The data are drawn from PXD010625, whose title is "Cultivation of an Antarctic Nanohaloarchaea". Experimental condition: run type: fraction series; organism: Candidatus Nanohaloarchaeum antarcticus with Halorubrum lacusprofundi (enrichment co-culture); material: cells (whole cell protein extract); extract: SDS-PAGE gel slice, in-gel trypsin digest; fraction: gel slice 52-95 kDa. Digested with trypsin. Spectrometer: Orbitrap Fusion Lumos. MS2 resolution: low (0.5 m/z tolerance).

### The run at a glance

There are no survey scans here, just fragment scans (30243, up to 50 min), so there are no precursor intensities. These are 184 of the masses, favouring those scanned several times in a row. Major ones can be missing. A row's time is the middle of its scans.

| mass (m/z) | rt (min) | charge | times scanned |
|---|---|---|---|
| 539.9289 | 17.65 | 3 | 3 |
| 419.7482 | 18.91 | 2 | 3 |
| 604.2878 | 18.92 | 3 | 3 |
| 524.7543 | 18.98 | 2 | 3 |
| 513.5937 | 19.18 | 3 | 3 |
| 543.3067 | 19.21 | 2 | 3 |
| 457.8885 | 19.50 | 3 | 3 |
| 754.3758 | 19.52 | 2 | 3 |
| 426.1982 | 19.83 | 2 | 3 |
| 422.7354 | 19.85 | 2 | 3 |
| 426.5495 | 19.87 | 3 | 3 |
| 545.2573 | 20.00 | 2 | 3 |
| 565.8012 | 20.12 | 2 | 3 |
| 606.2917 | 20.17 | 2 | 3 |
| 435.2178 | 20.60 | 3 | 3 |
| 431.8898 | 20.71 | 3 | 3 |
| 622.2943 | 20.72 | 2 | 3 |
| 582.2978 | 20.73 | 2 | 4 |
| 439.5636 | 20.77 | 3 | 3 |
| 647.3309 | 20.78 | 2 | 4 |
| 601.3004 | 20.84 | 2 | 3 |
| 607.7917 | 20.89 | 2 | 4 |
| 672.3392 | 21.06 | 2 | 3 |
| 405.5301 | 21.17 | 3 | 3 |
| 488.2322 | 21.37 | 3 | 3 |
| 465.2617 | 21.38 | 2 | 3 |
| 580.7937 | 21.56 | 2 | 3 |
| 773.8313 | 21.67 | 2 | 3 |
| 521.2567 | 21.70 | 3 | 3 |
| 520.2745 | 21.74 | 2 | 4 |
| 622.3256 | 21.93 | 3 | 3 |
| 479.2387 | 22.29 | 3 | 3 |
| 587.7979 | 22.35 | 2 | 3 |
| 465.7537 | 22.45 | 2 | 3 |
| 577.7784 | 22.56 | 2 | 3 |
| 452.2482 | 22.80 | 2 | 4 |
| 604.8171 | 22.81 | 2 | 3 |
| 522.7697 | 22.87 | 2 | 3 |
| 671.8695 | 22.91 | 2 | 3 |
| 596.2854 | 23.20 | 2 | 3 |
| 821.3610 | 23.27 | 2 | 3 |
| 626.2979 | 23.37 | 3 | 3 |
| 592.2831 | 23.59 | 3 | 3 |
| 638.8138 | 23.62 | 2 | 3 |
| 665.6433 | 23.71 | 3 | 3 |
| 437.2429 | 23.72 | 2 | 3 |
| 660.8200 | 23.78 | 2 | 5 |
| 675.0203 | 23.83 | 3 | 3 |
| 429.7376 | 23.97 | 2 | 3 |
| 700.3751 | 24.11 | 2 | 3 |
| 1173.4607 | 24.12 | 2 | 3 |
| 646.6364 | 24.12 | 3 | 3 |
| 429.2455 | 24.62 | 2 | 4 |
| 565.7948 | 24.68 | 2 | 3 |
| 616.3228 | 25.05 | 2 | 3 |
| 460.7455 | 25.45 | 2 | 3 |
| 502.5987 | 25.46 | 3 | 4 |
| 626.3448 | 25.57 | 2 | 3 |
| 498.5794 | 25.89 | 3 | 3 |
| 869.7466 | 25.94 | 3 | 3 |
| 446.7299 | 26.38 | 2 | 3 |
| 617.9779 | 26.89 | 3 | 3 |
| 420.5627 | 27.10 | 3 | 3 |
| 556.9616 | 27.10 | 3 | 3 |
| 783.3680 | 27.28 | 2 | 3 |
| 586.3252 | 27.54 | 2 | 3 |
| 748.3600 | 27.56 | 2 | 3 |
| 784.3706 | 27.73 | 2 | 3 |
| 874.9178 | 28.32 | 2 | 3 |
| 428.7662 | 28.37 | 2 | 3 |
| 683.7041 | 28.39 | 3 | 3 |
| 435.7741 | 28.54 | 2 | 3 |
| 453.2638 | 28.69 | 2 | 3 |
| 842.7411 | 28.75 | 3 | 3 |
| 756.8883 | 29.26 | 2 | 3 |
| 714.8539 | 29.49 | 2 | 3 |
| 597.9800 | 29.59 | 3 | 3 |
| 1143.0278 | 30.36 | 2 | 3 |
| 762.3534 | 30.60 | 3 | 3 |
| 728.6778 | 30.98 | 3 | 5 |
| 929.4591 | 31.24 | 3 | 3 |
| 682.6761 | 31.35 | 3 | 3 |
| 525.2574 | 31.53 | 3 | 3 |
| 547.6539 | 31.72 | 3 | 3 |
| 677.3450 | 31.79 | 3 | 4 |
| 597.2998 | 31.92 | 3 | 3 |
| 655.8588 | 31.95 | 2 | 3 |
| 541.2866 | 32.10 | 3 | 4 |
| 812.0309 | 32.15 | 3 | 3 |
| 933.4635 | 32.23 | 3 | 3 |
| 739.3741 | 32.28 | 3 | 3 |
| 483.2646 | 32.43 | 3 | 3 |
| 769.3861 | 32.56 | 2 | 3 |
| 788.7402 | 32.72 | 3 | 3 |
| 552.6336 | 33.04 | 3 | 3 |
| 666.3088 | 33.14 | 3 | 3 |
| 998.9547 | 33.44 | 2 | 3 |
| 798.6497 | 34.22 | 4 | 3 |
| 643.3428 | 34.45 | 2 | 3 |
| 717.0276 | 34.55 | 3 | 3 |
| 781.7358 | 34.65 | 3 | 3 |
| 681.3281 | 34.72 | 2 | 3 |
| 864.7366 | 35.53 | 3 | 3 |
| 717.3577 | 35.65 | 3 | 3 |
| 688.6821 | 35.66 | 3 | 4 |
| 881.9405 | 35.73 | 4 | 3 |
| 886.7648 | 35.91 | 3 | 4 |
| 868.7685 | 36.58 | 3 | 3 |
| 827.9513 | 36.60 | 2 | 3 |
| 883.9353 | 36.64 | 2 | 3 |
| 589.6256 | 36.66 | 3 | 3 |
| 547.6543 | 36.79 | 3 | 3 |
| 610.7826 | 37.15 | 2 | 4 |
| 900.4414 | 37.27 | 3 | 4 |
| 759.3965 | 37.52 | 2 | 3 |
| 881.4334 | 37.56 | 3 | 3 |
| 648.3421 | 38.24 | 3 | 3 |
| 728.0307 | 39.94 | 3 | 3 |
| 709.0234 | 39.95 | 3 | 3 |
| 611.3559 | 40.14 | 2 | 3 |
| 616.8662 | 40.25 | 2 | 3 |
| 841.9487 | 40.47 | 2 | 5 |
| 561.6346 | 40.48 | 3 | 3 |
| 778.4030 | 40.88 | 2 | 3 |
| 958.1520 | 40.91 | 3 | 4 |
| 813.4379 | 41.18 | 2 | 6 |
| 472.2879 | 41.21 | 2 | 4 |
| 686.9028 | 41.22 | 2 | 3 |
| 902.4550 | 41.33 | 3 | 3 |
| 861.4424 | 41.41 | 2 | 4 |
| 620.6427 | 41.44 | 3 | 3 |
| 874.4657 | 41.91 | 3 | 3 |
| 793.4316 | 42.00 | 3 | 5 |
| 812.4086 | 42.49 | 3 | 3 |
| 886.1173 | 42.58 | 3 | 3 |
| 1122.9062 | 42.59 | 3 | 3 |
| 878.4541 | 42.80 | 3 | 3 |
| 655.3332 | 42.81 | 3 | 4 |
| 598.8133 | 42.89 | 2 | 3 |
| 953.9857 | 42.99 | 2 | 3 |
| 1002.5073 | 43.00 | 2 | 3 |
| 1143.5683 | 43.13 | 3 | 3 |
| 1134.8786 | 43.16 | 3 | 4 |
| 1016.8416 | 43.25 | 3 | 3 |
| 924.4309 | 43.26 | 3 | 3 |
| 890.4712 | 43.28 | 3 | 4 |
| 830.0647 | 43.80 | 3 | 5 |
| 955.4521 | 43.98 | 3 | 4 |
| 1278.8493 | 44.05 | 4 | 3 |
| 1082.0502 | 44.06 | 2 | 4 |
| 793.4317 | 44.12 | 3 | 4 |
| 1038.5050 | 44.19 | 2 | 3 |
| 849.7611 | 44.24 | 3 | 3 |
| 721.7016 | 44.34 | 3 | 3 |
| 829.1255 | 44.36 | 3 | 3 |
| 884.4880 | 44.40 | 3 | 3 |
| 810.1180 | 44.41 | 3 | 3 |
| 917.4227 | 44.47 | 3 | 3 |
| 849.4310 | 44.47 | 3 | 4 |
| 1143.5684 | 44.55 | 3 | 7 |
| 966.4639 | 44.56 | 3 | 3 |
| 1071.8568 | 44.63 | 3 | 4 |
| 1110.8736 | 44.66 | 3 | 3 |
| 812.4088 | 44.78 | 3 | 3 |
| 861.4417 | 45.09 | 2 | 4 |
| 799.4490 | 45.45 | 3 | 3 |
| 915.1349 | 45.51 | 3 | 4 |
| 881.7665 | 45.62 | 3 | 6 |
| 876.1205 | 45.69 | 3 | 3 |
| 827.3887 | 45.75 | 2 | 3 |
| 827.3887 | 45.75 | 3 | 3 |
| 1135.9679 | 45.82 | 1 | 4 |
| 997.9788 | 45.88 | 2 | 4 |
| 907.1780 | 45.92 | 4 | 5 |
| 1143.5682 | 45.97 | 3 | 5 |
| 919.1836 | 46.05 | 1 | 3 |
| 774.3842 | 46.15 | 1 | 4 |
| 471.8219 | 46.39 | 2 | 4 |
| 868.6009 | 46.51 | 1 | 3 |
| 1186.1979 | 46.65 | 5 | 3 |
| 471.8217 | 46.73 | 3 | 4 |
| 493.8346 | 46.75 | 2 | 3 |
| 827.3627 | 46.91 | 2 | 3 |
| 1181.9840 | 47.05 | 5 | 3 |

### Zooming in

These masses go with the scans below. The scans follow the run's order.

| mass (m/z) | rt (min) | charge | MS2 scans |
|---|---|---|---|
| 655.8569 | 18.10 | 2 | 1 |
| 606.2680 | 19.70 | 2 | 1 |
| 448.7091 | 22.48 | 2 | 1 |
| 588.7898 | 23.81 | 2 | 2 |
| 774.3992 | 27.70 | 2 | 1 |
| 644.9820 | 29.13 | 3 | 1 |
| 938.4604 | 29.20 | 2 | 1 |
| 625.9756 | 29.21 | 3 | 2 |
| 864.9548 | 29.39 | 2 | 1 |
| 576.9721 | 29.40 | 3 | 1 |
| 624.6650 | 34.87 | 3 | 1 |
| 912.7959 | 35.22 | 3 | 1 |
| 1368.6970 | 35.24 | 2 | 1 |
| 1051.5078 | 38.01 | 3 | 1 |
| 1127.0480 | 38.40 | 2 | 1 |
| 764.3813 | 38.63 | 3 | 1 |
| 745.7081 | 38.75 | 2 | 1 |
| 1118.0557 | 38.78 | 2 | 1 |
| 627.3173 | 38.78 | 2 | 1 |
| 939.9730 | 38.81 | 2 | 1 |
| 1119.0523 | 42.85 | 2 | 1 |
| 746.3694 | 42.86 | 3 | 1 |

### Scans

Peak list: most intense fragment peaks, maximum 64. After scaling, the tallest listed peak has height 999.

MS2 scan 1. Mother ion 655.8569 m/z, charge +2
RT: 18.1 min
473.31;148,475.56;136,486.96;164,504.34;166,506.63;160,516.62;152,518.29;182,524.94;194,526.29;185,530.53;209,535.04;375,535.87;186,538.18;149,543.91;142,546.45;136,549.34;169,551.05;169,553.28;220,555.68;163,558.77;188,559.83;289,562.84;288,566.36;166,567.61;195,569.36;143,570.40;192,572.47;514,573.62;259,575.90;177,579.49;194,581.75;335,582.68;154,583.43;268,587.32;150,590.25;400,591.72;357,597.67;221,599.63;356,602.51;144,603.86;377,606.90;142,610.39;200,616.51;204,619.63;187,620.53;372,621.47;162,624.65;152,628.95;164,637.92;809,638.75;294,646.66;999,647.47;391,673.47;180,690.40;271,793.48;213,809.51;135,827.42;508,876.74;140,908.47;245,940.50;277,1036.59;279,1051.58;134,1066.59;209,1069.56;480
ID: IKELHGDDKQK
Confidence: 99%
Alternative assignments: none found
Peak assignments: y4 = 518.29, y6 = 690.40, y7 = 827.42, y8 = 940.50, y9 = 1069.56, y10++ = 599.63, b7 = 793.48, b8 = 908.47, b9 = 1036.59, y9-H2O = 1051.58, prec-H2O++ = 646.66

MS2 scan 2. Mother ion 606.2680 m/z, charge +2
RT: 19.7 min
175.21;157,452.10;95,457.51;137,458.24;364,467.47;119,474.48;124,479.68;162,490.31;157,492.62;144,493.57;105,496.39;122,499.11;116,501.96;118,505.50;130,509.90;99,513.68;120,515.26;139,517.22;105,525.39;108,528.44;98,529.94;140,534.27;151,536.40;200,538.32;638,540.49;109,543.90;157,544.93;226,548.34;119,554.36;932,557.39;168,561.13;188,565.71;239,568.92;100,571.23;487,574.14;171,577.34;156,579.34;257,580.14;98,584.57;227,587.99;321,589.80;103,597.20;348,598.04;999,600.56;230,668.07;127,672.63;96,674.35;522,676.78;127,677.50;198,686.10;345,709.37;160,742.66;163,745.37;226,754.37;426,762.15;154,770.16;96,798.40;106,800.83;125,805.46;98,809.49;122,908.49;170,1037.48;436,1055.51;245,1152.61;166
ID: REGDTDAYER
Confidence: 99%
Alternative assignments: none found
Peak assignments: y1 = 175.21, y4 = 538.32, y6 = 754.37, y9 = 1055.51, y9++ = 528.44, b4 = 458.24, b6 = 674.35, b7 = 745.37, b8 = 908.49, b9 = 1037.48, prec-H2O++ = 597.20

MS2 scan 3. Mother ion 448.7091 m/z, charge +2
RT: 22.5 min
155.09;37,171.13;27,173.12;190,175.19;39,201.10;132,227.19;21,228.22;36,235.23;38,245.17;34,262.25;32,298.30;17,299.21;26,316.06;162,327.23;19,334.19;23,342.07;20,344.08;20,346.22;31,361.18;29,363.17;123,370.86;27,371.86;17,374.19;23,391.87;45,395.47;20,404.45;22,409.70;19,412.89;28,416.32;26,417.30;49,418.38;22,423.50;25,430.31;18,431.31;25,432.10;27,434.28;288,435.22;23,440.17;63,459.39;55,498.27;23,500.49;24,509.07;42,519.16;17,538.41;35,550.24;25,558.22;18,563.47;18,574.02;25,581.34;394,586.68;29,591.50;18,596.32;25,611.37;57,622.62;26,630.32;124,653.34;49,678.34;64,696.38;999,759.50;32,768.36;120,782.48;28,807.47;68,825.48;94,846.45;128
ID: AEDFATSR
Confidence: 99%
Alternative assignments: none found
Peak assignments: y1 = 175.19, y2 = 262.25, y3 = 363.17, y4 = 434.28, y5 = 581.34, y6 = 696.38, y7 = 825.48, b2 = 201.10, b3 = 316.06, y2-NH3 = 245.17, y3-NH3 = 346.22, y4-H2O = 416.32, y4-NH3 = 417.30, y6-H2O = 678.34, y7-H2O = 807.47, a2 = 173.12

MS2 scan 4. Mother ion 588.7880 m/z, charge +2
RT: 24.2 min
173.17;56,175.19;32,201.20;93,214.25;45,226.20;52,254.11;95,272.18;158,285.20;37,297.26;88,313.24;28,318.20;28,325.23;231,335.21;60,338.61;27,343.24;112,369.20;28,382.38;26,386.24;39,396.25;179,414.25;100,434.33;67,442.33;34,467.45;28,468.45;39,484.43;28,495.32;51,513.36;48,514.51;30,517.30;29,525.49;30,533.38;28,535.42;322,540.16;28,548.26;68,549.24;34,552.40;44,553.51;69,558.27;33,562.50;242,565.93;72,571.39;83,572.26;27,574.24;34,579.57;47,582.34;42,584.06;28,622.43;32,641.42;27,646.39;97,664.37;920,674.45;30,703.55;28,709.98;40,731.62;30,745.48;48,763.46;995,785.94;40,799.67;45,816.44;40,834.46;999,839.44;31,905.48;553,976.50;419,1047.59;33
ID: EAAAAVETVC[Carbamidomethyl]R
Confidence: 99%
Alternative assignments: none found
Peak assignments: y1 = 175.19, y2 = 335.21, y3 = 434.33, y4 = 535.42, y5 = 664.37, y6 = 763.46, y7 = 834.46, y8 = 905.48, y9 = 976.50, y10 = 1047.59, b2 = 201.20, b3 = 272.18, b4 = 343.24, b5 = 414.25, b6 = 513.36, y2-NH3 = 318.20, y4-H2O = 517.30, y5-H2O = 646.39, y6-H2O = 745.48, y7-H2O = 816.44, b3-H2O = 254.11, b4-H2O = 325.23, b5-H2O = 396.25, b6-H2O = 495.32, a2 = 173.17, a5 = 386.24

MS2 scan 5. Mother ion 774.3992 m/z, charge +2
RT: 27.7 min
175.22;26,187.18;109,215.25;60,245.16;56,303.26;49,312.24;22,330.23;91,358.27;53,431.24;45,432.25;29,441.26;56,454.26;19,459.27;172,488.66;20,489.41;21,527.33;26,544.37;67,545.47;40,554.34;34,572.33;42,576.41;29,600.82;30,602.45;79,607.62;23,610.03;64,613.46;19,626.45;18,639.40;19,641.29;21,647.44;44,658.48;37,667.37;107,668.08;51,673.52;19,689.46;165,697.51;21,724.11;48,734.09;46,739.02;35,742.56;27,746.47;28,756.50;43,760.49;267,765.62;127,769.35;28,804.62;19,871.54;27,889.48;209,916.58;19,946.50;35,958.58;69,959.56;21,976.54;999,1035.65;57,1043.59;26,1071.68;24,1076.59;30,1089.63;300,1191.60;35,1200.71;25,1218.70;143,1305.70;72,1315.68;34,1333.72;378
ID: no confident match

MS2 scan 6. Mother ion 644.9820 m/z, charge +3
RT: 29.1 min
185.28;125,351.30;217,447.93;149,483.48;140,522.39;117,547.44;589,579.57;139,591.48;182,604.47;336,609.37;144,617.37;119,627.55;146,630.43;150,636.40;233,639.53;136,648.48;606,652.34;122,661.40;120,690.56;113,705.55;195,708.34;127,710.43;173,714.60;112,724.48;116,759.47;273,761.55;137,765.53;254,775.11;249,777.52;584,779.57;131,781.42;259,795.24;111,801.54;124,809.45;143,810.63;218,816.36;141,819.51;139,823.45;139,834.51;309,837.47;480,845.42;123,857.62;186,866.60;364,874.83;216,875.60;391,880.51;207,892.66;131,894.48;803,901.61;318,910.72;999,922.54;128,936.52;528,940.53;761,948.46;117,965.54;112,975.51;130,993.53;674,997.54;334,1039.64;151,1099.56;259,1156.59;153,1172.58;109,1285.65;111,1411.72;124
ID: IAEAHGEE[Carbamidomethyl]VYETPVGFK
Confidence: 45%
Alternative assignments: IAEAH[Carbamidomethyl]GEEVYETPVGFK - 15%; IAEAHGE[Carbamidomethyl]EVYETPVGFK - 15%; something unlisted - 25%
The site of the modification is ambiguous.
Peak assignments (first sequence): y3 = 351.30, y5 = 547.44, y6 = 648.48, y7 = 777.52, y8 = 940.53, y9 = 1039.64, y12 = 1411.72, y13++ = 775.11, y14++ = 810.63, y16++ = 910.72, b2 = 185.28, b5 = 522.39, b7 = 708.34, b8 = 894.48, b8++ = 447.93, b9 = 993.53, b10 = 1156.59, b11 = 1285.65, y6-H2O = 630.43, y7-H2O = 759.47, y8-H2O = 922.54, y10-H2O++ = 604.47, y14-H2O++ = 801.54, y16-H2O++ = 901.61, b9-H2O = 975.51

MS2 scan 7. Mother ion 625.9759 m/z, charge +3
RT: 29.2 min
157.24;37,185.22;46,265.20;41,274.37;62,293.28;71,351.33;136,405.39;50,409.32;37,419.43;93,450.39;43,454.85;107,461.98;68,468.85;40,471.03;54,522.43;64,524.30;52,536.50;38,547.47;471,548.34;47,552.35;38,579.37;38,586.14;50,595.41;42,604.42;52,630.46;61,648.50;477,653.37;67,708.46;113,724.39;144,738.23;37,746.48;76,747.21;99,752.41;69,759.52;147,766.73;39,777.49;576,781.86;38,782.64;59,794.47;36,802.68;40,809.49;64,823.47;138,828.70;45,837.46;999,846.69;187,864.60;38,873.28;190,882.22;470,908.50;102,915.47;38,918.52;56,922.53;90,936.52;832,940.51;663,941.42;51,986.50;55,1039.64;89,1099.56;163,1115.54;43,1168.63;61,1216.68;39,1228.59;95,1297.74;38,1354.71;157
ID: IAEAHGEEVYETPVGFK
Confidence: 99%
Alternative assignments: none found
Peak assignments: y3 = 351.33, y4 = 450.39, y5 = 547.47, y5++ = 274.37, y6 = 648.50, y7 = 777.49, y8 = 940.51, y8++ = 471.03, y9 = 1039.64, y10 = 1168.63, y11 = 1297.74, y12 = 1354.71, y13++ = 746.48, y14++ = 781.86, y15++ = 846.69, y16++ = 882.22, b2 = 185.22, b5 = 522.43, b6 = 579.37, b7 = 708.46, b8 = 837.46, b8++ = 419.43, b9 = 936.52, b9++ = 468.85, b10 = 1099.56, b11 = 1228.59, y6-H2O = 630.46, y7-H2O = 759.52, y8-H2O = 922.53, y16-H2O++ = 873.28, b9-H2O = 918.52, a2 = 157.24, a9 = 908.50, y5 isotope = 548.34, y8 isotope = 941.42

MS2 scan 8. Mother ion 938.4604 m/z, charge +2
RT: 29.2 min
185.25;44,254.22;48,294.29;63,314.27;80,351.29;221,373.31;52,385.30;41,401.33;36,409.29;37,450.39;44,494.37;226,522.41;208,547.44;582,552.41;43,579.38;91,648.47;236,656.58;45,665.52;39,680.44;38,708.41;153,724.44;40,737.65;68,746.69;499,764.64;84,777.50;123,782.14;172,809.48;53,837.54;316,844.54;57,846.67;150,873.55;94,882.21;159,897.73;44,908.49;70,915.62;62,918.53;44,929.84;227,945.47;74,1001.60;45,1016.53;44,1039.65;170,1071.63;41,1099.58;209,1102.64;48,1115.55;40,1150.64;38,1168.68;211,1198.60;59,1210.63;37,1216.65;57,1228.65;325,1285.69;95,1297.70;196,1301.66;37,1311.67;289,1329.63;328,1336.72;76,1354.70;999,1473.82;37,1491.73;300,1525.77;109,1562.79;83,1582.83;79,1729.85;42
Same neutral mass as scan 7, in a different charge state and at about the same time. The peaks in common include scan 7's y9, y10, y11, y12, y13++, y14++, y15++ and y16++.
ID: IAEAHGEEVYETPVGFK
Confidence: 99%
Alternative assignments: none found
Peak assignments: y2 = 294.29, y3 = 351.29, y4 = 450.39, y5 = 547.44, y6 = 648.47, y7 = 777.50, y9 = 1039.65, y10 = 1168.68, y11 = 1297.70, y12 = 1354.70, y13 = 1491.73, y13++ = 746.69, y14 = 1562.79, y14++ = 782.14, y15++ = 846.67, y16++ = 882.21, b2 = 185.25, b3 = 314.27, b4 = 385.30, b5 = 522.41, b6 = 579.38, b7 = 708.41, b8 = 837.54, b10 = 1099.58, b11 = 1228.65, b12 = 1329.63, b12++ = 665.52, b14 = 1525.77, b15 = 1582.83, b16 = 1729.85, y10-H2O = 1150.64, y12-H2O = 1336.72, y13-H2O = 1473.82, b9-H2O = 918.53, b11-H2O = 1210.63, b12-H2O = 1311.67, a5 = 494.37, a7 = 680.44, a8 = 809.48, a9 = 908.49, a10 = 1071.63, a12 = 1301.66, prec-H2O++ = 929.84

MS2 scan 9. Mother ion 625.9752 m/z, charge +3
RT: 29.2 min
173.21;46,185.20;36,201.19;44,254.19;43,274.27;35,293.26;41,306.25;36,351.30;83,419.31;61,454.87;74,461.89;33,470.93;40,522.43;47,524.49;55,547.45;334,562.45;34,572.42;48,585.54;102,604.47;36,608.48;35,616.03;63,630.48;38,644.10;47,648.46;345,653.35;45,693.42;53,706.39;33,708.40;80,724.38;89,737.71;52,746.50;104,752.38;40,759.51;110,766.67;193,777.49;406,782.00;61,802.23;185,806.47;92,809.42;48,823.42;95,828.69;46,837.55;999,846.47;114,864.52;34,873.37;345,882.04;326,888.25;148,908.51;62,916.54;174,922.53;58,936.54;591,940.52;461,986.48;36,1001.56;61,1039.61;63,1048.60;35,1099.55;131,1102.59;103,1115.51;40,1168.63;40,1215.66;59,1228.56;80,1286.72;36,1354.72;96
Same precursor as scan 7 and at about the same time. Recurring here: that scan's y8++, y9, y10, y12, y13++, y14++, y15++ and y16++.
ID: IAEAHGEEVYETPVGFK
Confidence: 99%
Alternative assignments: none found
Peak assignments: y3 = 351.30, y5 = 547.45, y5++ = 274.27, y6 = 648.46, y7 = 777.49, y8 = 940.52, y8++ = 470.93, y9 = 1039.61, y10 = 1168.63, y12 = 1354.72, y13++ = 746.50, y14++ = 782.00, y15++ = 846.47, y16++ = 882.04, b2 = 185.20, b5 = 522.43, b7 = 708.40, b8++ = 419.31, b9 = 936.54, b10 = 1099.55, b11 = 1228.56, y6-H2O = 630.48, y7-H2O = 759.51, y8-H2O = 922.53, y8-H2O++ = 461.89, b8 or y15-H2O++ = 837.55

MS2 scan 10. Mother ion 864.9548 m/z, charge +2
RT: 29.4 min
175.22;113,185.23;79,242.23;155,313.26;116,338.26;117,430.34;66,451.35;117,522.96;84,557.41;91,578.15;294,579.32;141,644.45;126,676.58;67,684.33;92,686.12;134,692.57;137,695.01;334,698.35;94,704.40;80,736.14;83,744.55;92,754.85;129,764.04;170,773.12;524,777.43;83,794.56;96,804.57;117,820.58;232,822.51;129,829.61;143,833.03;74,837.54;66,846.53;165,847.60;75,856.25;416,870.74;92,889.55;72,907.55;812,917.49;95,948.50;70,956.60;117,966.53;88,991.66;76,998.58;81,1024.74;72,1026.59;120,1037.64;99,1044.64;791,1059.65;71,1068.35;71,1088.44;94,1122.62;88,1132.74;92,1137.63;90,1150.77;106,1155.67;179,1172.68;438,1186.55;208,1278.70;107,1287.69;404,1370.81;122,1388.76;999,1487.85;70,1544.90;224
ID: ALGVTDQHSQLQLYR
Confidence: 99%
Alternative assignments: none found
Peak assignments: y1 = 175.22, y2 = 338.26, y3 = 451.35, y5 = 692.57, y6 = 820.58, y7 = 907.55, y8 = 1044.64, y8++ = 522.96, y9 = 1172.68, y10 = 1287.69, y10++ = 644.45, y11 = 1388.76, y11++ = 695.01, y12 = 1487.85, y12++ = 744.55, y13 = 1544.90, y13++ = 773.12, y14++ = 829.61, b2 = 185.23, b3 = 242.23, b6 = 557.41, b8 = 822.51, b10 = 1037.64, b11 = 1150.77, b12 = 1278.70, y7-H2O = 889.55, y8-H2O = 1026.59, y9-NH3 = 1155.67, y11-H2O = 1370.81, y13-H2O++ = 764.04, b8-H2O = 804.57, b11-H2O = 1132.74, a4 = 313.26, a11 = 1122.62, prec-H2O++ = 856.25

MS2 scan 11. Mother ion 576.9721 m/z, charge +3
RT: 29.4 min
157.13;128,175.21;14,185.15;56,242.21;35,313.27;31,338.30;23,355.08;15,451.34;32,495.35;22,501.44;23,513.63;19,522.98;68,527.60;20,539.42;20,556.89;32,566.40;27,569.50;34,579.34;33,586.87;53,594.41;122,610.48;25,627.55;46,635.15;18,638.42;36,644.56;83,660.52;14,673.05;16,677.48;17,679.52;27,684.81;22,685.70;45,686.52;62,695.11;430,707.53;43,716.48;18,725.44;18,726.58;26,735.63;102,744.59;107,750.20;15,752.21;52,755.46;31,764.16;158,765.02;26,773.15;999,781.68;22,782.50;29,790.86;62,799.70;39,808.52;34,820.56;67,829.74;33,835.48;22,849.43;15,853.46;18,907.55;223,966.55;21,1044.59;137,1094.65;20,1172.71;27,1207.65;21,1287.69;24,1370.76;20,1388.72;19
Same neutral mass as scan 10, at another charge and at about the same time. The peaks in common include scan 10's y9, y10, y10++, y11, y11++, y12++, y13++ and y14++.
ID: ALGVTDQHSQLQLYR
Confidence: 99%
Alternative assignments: none found
Peak assignments: y1 = 175.21, y2 = 338.30, y3 = 451.34, y4 = 579.34, y6 = 820.56, y7 = 907.55, y8 = 1044.59, y8++ = 522.98, y9 = 1172.71, y9++ = 586.87, y10 = 1287.69, y10++ = 644.56, y11 = 1388.72, y11++ = 695.11, y12++ = 744.59, y13++ = 773.15, y14++ = 829.74, b2 = 185.15, b3 = 242.21, y11-H2O = 1370.76, y12-H2O++ = 735.63, y13-H2O++ = 764.16, b6-H2O = 539.42, a4 = 313.27, y1-H2O or a2 = 157.13

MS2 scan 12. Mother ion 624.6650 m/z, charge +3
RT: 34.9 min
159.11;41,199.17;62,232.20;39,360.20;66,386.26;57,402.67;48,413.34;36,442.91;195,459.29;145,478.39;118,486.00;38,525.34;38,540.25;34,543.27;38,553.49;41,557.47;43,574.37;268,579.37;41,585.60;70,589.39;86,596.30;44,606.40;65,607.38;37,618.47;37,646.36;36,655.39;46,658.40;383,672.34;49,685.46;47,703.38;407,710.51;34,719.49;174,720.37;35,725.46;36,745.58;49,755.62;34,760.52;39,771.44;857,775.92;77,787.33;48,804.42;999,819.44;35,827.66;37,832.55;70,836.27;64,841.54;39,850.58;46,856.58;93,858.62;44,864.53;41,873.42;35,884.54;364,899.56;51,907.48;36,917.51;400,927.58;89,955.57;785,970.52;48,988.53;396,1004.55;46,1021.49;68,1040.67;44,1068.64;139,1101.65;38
ID: RVTDADLLAITEDVQGR
Confidence: 99%
Alternative assignments: none found
Peak assignments: y2 = 232.20, y3 = 360.20, y4 = 459.29, y5 = 574.37, y6 = 703.38, y7 = 804.42, y8 = 917.51, y9 = 988.53, y10 = 1101.65, y16++ = 858.62, b5 = 543.27, b6 = 658.40, b7 = 771.44, b7++ = 386.26, b8 = 884.54, b8++ = 442.91, b9 = 955.57, b9++ = 478.39, b10 = 1068.64, y6-H2O = 685.46, y9-H2O = 970.52, b5-H2O = 525.34, a9 = 927.58

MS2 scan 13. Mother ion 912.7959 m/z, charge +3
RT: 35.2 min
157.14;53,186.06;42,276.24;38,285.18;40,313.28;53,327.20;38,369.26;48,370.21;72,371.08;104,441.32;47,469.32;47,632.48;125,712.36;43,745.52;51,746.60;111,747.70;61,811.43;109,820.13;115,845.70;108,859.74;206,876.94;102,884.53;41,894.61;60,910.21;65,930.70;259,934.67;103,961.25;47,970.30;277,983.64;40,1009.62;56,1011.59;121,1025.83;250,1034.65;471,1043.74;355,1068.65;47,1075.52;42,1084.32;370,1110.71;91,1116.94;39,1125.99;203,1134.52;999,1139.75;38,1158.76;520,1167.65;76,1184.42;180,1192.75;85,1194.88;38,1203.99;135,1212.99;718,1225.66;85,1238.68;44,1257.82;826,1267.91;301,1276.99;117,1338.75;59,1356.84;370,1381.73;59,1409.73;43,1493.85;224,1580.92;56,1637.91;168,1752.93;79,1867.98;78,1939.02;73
ID: AIQGVTVEADDGSHVVDLANLNIETR
Confidence: 99%
Alternative assignments: none found
Peak assignments: y2 = 276.24, y5 = 632.48, y6 = 745.52, y7 = 859.74, y8 = 930.70, y9 = 1043.74, y10 = 1158.76, y11 = 1257.82, y12 = 1356.84, y13 = 1493.85, y14 = 1580.92, y15 = 1637.91, y16 = 1752.93, y16++ = 876.94, y17 = 1867.98, y17++ = 934.67, y18 = 1939.02, y18++ = 970.30, y19++ = 1034.65, y20++ = 1084.32, y21++ = 1134.52, y22++ = 1184.42, y23++ = 1212.99, y24++ = 1276.99, b3 = 313.28, b4 = 370.21, b5 = 469.32, y18-H2O++ = 961.25, y23-H2O++ = 1203.99, y24-H2O++ = 1267.91, y24-H2O+++ = 845.70, b12-NH3 = 1139.75, b13-H2O = 1225.66, a5 = 441.32, y19-H2O++ or y9-H2O = 1025.83, y21-H2O++ or y21-NH3++ = 1125.99

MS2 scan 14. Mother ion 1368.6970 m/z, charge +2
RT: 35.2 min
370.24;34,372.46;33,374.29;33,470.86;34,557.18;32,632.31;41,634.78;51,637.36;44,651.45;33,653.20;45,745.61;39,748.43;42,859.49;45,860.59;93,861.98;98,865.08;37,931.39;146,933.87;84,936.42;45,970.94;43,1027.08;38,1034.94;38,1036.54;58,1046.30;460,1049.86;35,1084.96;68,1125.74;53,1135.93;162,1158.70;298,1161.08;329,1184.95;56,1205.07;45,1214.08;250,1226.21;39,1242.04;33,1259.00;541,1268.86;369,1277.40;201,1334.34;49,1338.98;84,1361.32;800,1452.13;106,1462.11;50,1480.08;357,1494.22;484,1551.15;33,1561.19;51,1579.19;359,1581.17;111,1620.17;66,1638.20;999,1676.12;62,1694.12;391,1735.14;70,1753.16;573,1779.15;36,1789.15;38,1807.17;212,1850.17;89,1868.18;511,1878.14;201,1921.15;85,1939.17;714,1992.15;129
Same neutral mass as scan 13, at another charge and at about the same time. Recurring here: that scan's y10, y13, y14, y15, y16, y17, y18 and y19++.
ID: AIQGVTVEADDGSHVVDLANLNIETR
Confidence: 99%
Alternative assignments: none found
Peak assignments: y6 = 745.61, y7 = 859.49, y10 = 1158.70, y13 = 1494.22, y14 = 1581.17, y15 = 1638.20, y16 = 1753.16, y17 = 1868.18, y18 = 1939.17, y19++ = 1034.94, b15 = 1480.08, b16 = 1579.19, b17 = 1694.12, b18 = 1807.17, b19 = 1878.14, b20 = 1992.15, y12-H2O = 1338.98, y15-H2O = 1620.17, y16-H2O = 1735.14, y18-H2O = 1921.15, b7-H2O = 651.45, b15-H2O = 1462.11, b16-H2O = 1561.19, b17-H2O = 1676.12, b18-H2O = 1789.15, a15 = 1452.13, a16 = 1551.15, a18 = 1779.15, y17-H2O or a19 = 1850.17

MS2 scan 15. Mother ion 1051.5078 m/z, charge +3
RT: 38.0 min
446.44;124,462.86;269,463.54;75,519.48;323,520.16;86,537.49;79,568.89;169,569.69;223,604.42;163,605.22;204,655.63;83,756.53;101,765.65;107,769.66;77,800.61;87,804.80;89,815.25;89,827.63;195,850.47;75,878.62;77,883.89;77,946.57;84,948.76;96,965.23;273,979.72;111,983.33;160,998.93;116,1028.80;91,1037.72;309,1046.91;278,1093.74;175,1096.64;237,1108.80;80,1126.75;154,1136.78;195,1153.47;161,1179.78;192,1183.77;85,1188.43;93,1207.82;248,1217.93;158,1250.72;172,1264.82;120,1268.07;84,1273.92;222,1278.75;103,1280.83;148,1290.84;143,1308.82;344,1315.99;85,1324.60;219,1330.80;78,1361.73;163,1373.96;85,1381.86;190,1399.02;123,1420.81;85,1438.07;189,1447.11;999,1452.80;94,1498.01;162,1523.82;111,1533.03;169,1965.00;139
ID: YPPADQHGTEPPAPVAAAMAESDAFLAPTTK with an M+1 precursor
Confidence: 90%
Alternative assignments: none found
Peak assignments: y4 = 446.44, y11 = 1179.78, y12 = 1250.72, y13 = 1381.86, y14 = 1452.80, y15 = 1523.82, y21++ = 1028.80, y25+++ = 827.63, b10 = 1096.64, b12 = 1290.84, b13 = 1361.73, b16++ = 815.25, b17++ = 850.47, b24++ = 1188.43, y9-NH3 = 946.57

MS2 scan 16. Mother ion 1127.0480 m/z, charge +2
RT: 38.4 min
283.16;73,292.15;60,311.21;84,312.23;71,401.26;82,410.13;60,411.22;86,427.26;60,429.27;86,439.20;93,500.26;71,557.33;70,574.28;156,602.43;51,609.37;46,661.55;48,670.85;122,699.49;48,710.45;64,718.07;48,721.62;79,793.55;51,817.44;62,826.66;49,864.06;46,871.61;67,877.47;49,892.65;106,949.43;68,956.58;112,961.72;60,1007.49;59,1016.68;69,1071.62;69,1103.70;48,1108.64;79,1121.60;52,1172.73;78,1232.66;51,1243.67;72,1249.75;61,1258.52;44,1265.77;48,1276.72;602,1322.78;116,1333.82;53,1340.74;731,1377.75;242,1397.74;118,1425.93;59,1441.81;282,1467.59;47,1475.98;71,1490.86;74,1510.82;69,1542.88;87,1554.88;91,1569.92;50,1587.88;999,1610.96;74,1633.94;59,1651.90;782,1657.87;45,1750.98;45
ID: FYAGYPITPATDVM[Oxidation]TYLTGR
Confidence: 99%
Alternative assignments: none found
Peak assignments: y5 = 609.37, y6 = 710.45, y8 = 956.58, y9 = 1071.62, y10 = 1172.73, y11 = 1243.67, y12 = 1340.74, y12++ = 670.85, y13 = 1441.81, y13++ = 721.62, y14 = 1554.88, y15 = 1651.90, y15++ = 826.66, b2 = 311.21, b4 = 439.20, b5 = 602.43, b6 = 699.49, y4-NH3 = 429.27, y12-H2O = 1322.78, y15-H2O = 1633.94, a2 = 283.16, a4 = 411.22, a5 = 574.28

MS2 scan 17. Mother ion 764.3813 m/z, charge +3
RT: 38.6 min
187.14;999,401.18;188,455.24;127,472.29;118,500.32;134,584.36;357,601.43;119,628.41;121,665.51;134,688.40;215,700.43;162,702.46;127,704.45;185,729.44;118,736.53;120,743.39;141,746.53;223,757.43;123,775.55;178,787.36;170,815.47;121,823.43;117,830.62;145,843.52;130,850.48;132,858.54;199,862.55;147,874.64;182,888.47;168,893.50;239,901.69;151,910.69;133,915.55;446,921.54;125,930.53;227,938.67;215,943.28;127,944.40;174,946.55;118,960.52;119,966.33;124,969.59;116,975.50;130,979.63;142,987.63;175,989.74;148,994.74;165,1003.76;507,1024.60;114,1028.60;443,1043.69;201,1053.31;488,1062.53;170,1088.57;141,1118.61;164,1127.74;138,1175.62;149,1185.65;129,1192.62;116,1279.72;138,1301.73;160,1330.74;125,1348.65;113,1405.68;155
ID: FKADELADDITEKLTEE[Carbamidomethyl]VPA
Confidence: 30%
Alternative assignments: FKADELADDITEKLTE[Carbamidomethyl]EVPA - 15%; FKADELAD[Carbamidomethyl]DITEKLTEEVPA - 10%; FKADELADDITEK[Carbamidomethyl]LTEEVPA - 10%; something unlisted - 35%
The site of the modification is ambiguous.
Peak assignments (first sequence): y2 = 187.14, y4 = 472.29, y5 = 601.43, y6 = 702.46, y7 = 815.47, y16++ = 915.55, b6 = 704.45, b7 = 775.55, b10 = 1118.61, b12 = 1348.65, b16++ = 910.69, b17++ = 1003.76, b18++ = 1053.31, y5-NH3 = 584.36, b7-H2O = 757.43, b16-H2O++ = 901.69, b17-H2O++ = 994.74

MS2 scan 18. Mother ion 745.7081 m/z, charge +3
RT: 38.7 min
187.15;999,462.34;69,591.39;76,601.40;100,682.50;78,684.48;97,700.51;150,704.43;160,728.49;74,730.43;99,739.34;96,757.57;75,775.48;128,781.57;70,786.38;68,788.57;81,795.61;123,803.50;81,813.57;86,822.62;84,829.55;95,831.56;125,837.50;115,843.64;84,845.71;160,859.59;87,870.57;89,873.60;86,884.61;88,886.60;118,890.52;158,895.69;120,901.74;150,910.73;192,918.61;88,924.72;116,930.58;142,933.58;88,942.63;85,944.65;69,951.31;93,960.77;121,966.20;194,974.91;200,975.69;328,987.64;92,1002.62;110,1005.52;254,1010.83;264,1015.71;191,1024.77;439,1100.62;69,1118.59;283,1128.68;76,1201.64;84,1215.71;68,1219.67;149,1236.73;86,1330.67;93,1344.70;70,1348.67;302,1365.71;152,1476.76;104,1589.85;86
ID: FKADELADDITEKLTEEVPA with an M+1 precursor
Confidence: 99%
Alternative assignments: none found
Peak assignments: y2 = 187.15, y8 = 886.60, y12 = 1344.70, y15++ = 822.62, y17++ = 944.65, b4 = 462.34, b5 = 591.39, b6 = 704.43, b7 = 775.48, b8 = 890.52, b9 = 1005.52, b10 = 1118.59, b11 = 1219.67, b12 = 1348.67, b13 = 1476.76, b14 = 1589.85, b14++ = 795.61, b16++ = 910.73, b17++ = 974.91, b18++ = 1024.77, y15-H2O++ = 813.57, b10-H2O = 1100.62, b11-H2O = 1201.64, b12-H2O = 1330.67, b14-H2O++ = 786.38, b16-H2O++ = 901.74, b17-H2O++ = 966.20, y9 or b18-H2O++ = 1015.71

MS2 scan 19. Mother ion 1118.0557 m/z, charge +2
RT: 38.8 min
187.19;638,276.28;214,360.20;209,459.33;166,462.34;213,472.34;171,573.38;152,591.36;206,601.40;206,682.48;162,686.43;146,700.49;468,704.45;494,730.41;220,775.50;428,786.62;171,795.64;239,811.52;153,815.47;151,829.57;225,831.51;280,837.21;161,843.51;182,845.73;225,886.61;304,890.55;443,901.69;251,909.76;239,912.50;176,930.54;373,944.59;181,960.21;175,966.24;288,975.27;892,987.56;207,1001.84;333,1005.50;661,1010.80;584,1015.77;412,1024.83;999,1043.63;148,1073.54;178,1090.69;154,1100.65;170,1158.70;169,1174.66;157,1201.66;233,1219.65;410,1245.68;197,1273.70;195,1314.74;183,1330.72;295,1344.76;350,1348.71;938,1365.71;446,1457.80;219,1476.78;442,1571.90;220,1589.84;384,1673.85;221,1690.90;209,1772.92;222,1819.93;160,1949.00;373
ID: FKADELADDITEKLTEEVPA with an M+1 precursor
Confidence: 99%
Alternative assignments: none found
Peak assignments: y2 = 187.19, y8 = 886.61, y12 = 1344.76, y16 = 1772.92, y17++ = 944.59, b2 = 276.28, b4 = 462.34, b5 = 591.36, b6 = 704.45, b7 = 775.50, b8 = 890.55, b9 = 1005.50, b11 = 1219.65, b12 = 1348.71, b13 = 1476.78, b14 = 1589.84, b14++ = 795.64, b15 = 1690.90, b16 = 1819.93, b17 = 1949.00, b17++ = 975.27, b18++ = 1024.83, b5-H2O = 573.38, b6-H2O = 686.43, b9-H2O = 987.56, b10-H2O = 1100.65, b11-H2O = 1201.66, b12-H2O = 1330.72, b14-H2O = 1571.90, b15-NH3 = 1673.85, y9 or b18-H2O++ = 1015.77

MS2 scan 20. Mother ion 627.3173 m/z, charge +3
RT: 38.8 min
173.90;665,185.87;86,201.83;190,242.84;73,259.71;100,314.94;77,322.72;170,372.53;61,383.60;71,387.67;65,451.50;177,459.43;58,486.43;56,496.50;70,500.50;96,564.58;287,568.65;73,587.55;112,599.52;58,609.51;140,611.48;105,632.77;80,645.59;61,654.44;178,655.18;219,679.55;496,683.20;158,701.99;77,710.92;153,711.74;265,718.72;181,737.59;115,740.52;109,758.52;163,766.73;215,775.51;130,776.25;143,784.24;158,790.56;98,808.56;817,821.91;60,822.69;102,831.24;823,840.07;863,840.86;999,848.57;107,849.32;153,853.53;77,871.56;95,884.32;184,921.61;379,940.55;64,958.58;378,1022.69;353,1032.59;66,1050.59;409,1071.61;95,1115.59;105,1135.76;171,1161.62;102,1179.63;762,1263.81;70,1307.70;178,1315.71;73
ID: SIEELKEEIEDLEFR with an M+1 precursor
Confidence: 99%
Alternative assignments: none found
Peak assignments: y3 = 451.50, y4 = 564.58, y5 = 679.55, y6 = 808.56, y7 = 921.61, y8 = 1050.59, y9 = 1179.63, y10 = 1307.70, y10++ = 654.44, y11++ = 710.92, y12++ = 775.51, y13++ = 840.07, b4 = 459.43, b8 = 958.58, b9 = 1071.61, b11 = 1315.71, y6-H2O = 790.56, y8-H2O = 1032.59, y10-H2O++ = 645.59, y11-H2O++ = 701.99, y12-H2O++ = 766.73, y13-H2O++ = 831.24, b8-H2O = 940.55

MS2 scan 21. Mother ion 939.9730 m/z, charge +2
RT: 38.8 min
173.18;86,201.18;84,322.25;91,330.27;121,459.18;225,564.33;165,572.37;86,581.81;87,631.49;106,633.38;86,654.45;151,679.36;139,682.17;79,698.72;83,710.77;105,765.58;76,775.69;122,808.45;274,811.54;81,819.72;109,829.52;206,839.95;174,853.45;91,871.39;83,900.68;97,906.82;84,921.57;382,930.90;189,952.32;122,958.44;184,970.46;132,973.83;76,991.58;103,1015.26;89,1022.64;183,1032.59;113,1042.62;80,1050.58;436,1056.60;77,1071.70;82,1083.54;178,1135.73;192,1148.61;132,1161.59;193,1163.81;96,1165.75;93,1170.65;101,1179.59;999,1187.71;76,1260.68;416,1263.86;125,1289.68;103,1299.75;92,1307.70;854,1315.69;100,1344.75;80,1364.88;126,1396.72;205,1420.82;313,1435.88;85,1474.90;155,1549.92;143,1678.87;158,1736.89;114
ID: SIEELKEEIEDLEFR
Confidence: 99%
Alternative assignments: none found
Peak assignments: y2 = 322.25, y4 = 564.33, y5 = 679.36, y6 = 808.45, y7 = 921.57, y8 = 1050.58, y9 = 1179.59, y10 = 1307.70, y10++ = 654.45, y11 = 1420.82, y12 = 1549.92, y12++ = 775.69, y13 = 1678.87, y13++ = 839.95, b2 = 201.18, b3 = 330.27, b4 = 459.18, b5 = 572.37, b7 = 829.52, b8 = 958.44, b9 = 1071.70, b11 = 1315.69, y8-H2O = 1032.59, y9-H2O = 1161.59, y10-H2O = 1289.68, b7-H2O = 811.54, a2 = 173.18, prec-H2O++ = 930.90

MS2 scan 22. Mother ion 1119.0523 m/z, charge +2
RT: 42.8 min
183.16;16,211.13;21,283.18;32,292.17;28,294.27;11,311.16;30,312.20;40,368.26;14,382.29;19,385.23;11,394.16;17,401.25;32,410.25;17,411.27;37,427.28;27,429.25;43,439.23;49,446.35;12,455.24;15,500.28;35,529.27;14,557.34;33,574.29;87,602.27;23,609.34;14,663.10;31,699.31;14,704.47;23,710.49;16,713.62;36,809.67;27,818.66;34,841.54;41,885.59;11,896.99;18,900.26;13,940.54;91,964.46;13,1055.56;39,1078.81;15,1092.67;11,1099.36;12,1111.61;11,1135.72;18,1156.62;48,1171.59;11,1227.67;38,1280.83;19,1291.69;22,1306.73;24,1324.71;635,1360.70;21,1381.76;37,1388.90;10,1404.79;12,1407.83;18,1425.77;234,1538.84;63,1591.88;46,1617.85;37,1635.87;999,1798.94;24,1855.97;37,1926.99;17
Relative to scan 16, the neutral mass is about 15.99 Da lighter. The peaks in common include that scan's b2, b4, b5, b6, y5 and y6. Shifted by that mass: scan 16's y8 to 940.54, y9 to 1055.56, y10 to 1156.62, y11 to 1227.67, y12 to 1324.71.
ID: FYAGYPITPATDVMTYLTGR
Confidence: 99%
Alternative assignments: none found
Peak assignments: y4 = 446.35, y5 = 609.34, y6 = 710.49, y7 = 841.54, y8 = 940.54, y9 = 1055.56, y10 = 1156.62, y11 = 1227.67, y12 = 1324.71, y12++ = 663.10, y13 = 1425.77, y13++ = 713.62, y14 = 1538.84, y15 = 1635.87, y15++ = 818.66, y16 = 1798.94, y17 = 1855.97, b2 = 311.16, b4 = 439.23, b5 = 602.27, b6 = 699.31, y4-NH3 = 429.25, y12-H2O = 1306.73, y13-H2O++ = 704.47, y15-H2O = 1617.85, a2 = 283.18, a4 = 411.27, a5 = 574.29

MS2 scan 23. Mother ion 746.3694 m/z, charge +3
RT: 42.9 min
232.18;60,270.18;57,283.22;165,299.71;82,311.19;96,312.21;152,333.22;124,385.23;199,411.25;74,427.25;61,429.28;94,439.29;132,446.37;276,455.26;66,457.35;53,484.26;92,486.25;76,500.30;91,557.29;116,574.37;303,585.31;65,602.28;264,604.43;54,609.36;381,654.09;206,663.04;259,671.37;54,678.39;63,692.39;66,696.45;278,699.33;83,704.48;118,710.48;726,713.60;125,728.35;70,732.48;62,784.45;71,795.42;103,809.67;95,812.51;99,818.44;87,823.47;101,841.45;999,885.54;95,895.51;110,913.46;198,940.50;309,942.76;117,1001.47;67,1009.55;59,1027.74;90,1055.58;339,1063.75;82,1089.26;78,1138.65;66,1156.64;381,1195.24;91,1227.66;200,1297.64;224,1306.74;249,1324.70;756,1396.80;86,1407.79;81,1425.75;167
The same neutral mass as scan 22, at another charge and at about the same time. The peaks in common include that scan's y9, y10, y11, y12, y12++, y13, y13++ and y15++.
ID: FYAGYPITPATDVMTYLTGR
Confidence: 99%
Alternative assignments: none found
Peak assignments: y2 = 232.18, y3 = 333.22, y4 = 446.37, y5 = 609.36, y6 = 710.48, y7 = 841.45, y8 = 940.50, y9 = 1055.58, y10 = 1156.64, y11 = 1227.66, y12 = 1324.70, y12++ = 663.04, y13 = 1425.75, y13++ = 713.60, y15++ = 818.44, b2 = 311.19, b4 = 439.29, b5 = 602.28, b6 = 699.33, b7 = 812.51, b8 = 913.46, b8++ = 457.35, b12 = 1297.64, b13 = 1396.80, y4-NH3 = 429.28, y6-H2O = 692.39, y7-H2O = 823.47, y10-H2O = 1138.65, y12-H2O++ = 654.09, y13-H2O++ = 704.48, y15-H2O++ = 809.67, b5-NH3 = 585.31, b8-H2O = 895.51, a2 = 283.22, a4 = 411.25, a6 = 671.37, a7 = 784.45

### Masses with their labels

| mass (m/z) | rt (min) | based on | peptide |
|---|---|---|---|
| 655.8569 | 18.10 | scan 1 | IKELHGDDKQK |
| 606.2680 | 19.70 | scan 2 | REGDTDAYER |
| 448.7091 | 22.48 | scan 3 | AEDFATSR |
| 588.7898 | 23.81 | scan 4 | EAAAAVETVC[Carbamidomethyl]R |
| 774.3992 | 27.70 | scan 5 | unknown |
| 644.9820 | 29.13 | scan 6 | IAEAHGEE[Carbamidomethyl]VYETPVGFK (only a guess) |
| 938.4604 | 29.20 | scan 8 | IAEAHGEEVYETPVGFK |
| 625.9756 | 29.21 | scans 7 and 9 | IAEAHGEEVYETPVGFK |
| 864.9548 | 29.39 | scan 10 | ALGVTDQHSQLQLYR |
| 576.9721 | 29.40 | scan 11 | ALGVTDQHSQLQLYR |
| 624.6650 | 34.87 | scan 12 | RVTDADLLAITEDVQGR |
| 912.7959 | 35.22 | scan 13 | AIQGVTVEADDGSHVVDLANLNIETR |
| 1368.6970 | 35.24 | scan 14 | AIQGVTVEADDGSHVVDLANLNIETR |
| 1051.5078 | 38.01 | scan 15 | YPPADQHGTEPPAPVAAAMAESDAFLAPTTK with an M+1 precursor |
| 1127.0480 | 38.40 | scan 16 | FYAGYPITPATDVM[Oxidation]TYLTGR |
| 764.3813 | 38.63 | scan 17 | FKADELADDITEKLTEE[Carbamidomethyl]VPA (only a guess) |
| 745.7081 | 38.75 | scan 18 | FKADELADDITEKLTEEVPA with an M+1 precursor |
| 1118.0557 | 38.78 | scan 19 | FKADELADDITEKLTEEVPA with an M+1 precursor |
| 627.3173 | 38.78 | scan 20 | SIEELKEEIEDLEFR with an M+1 precursor |
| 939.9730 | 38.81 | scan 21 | SIEELKEEIEDLEFR |
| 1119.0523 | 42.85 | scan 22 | FYAGYPITPATDVMTYLTGR |
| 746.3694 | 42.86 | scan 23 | FYAGYPITPATDVMTYLTGR |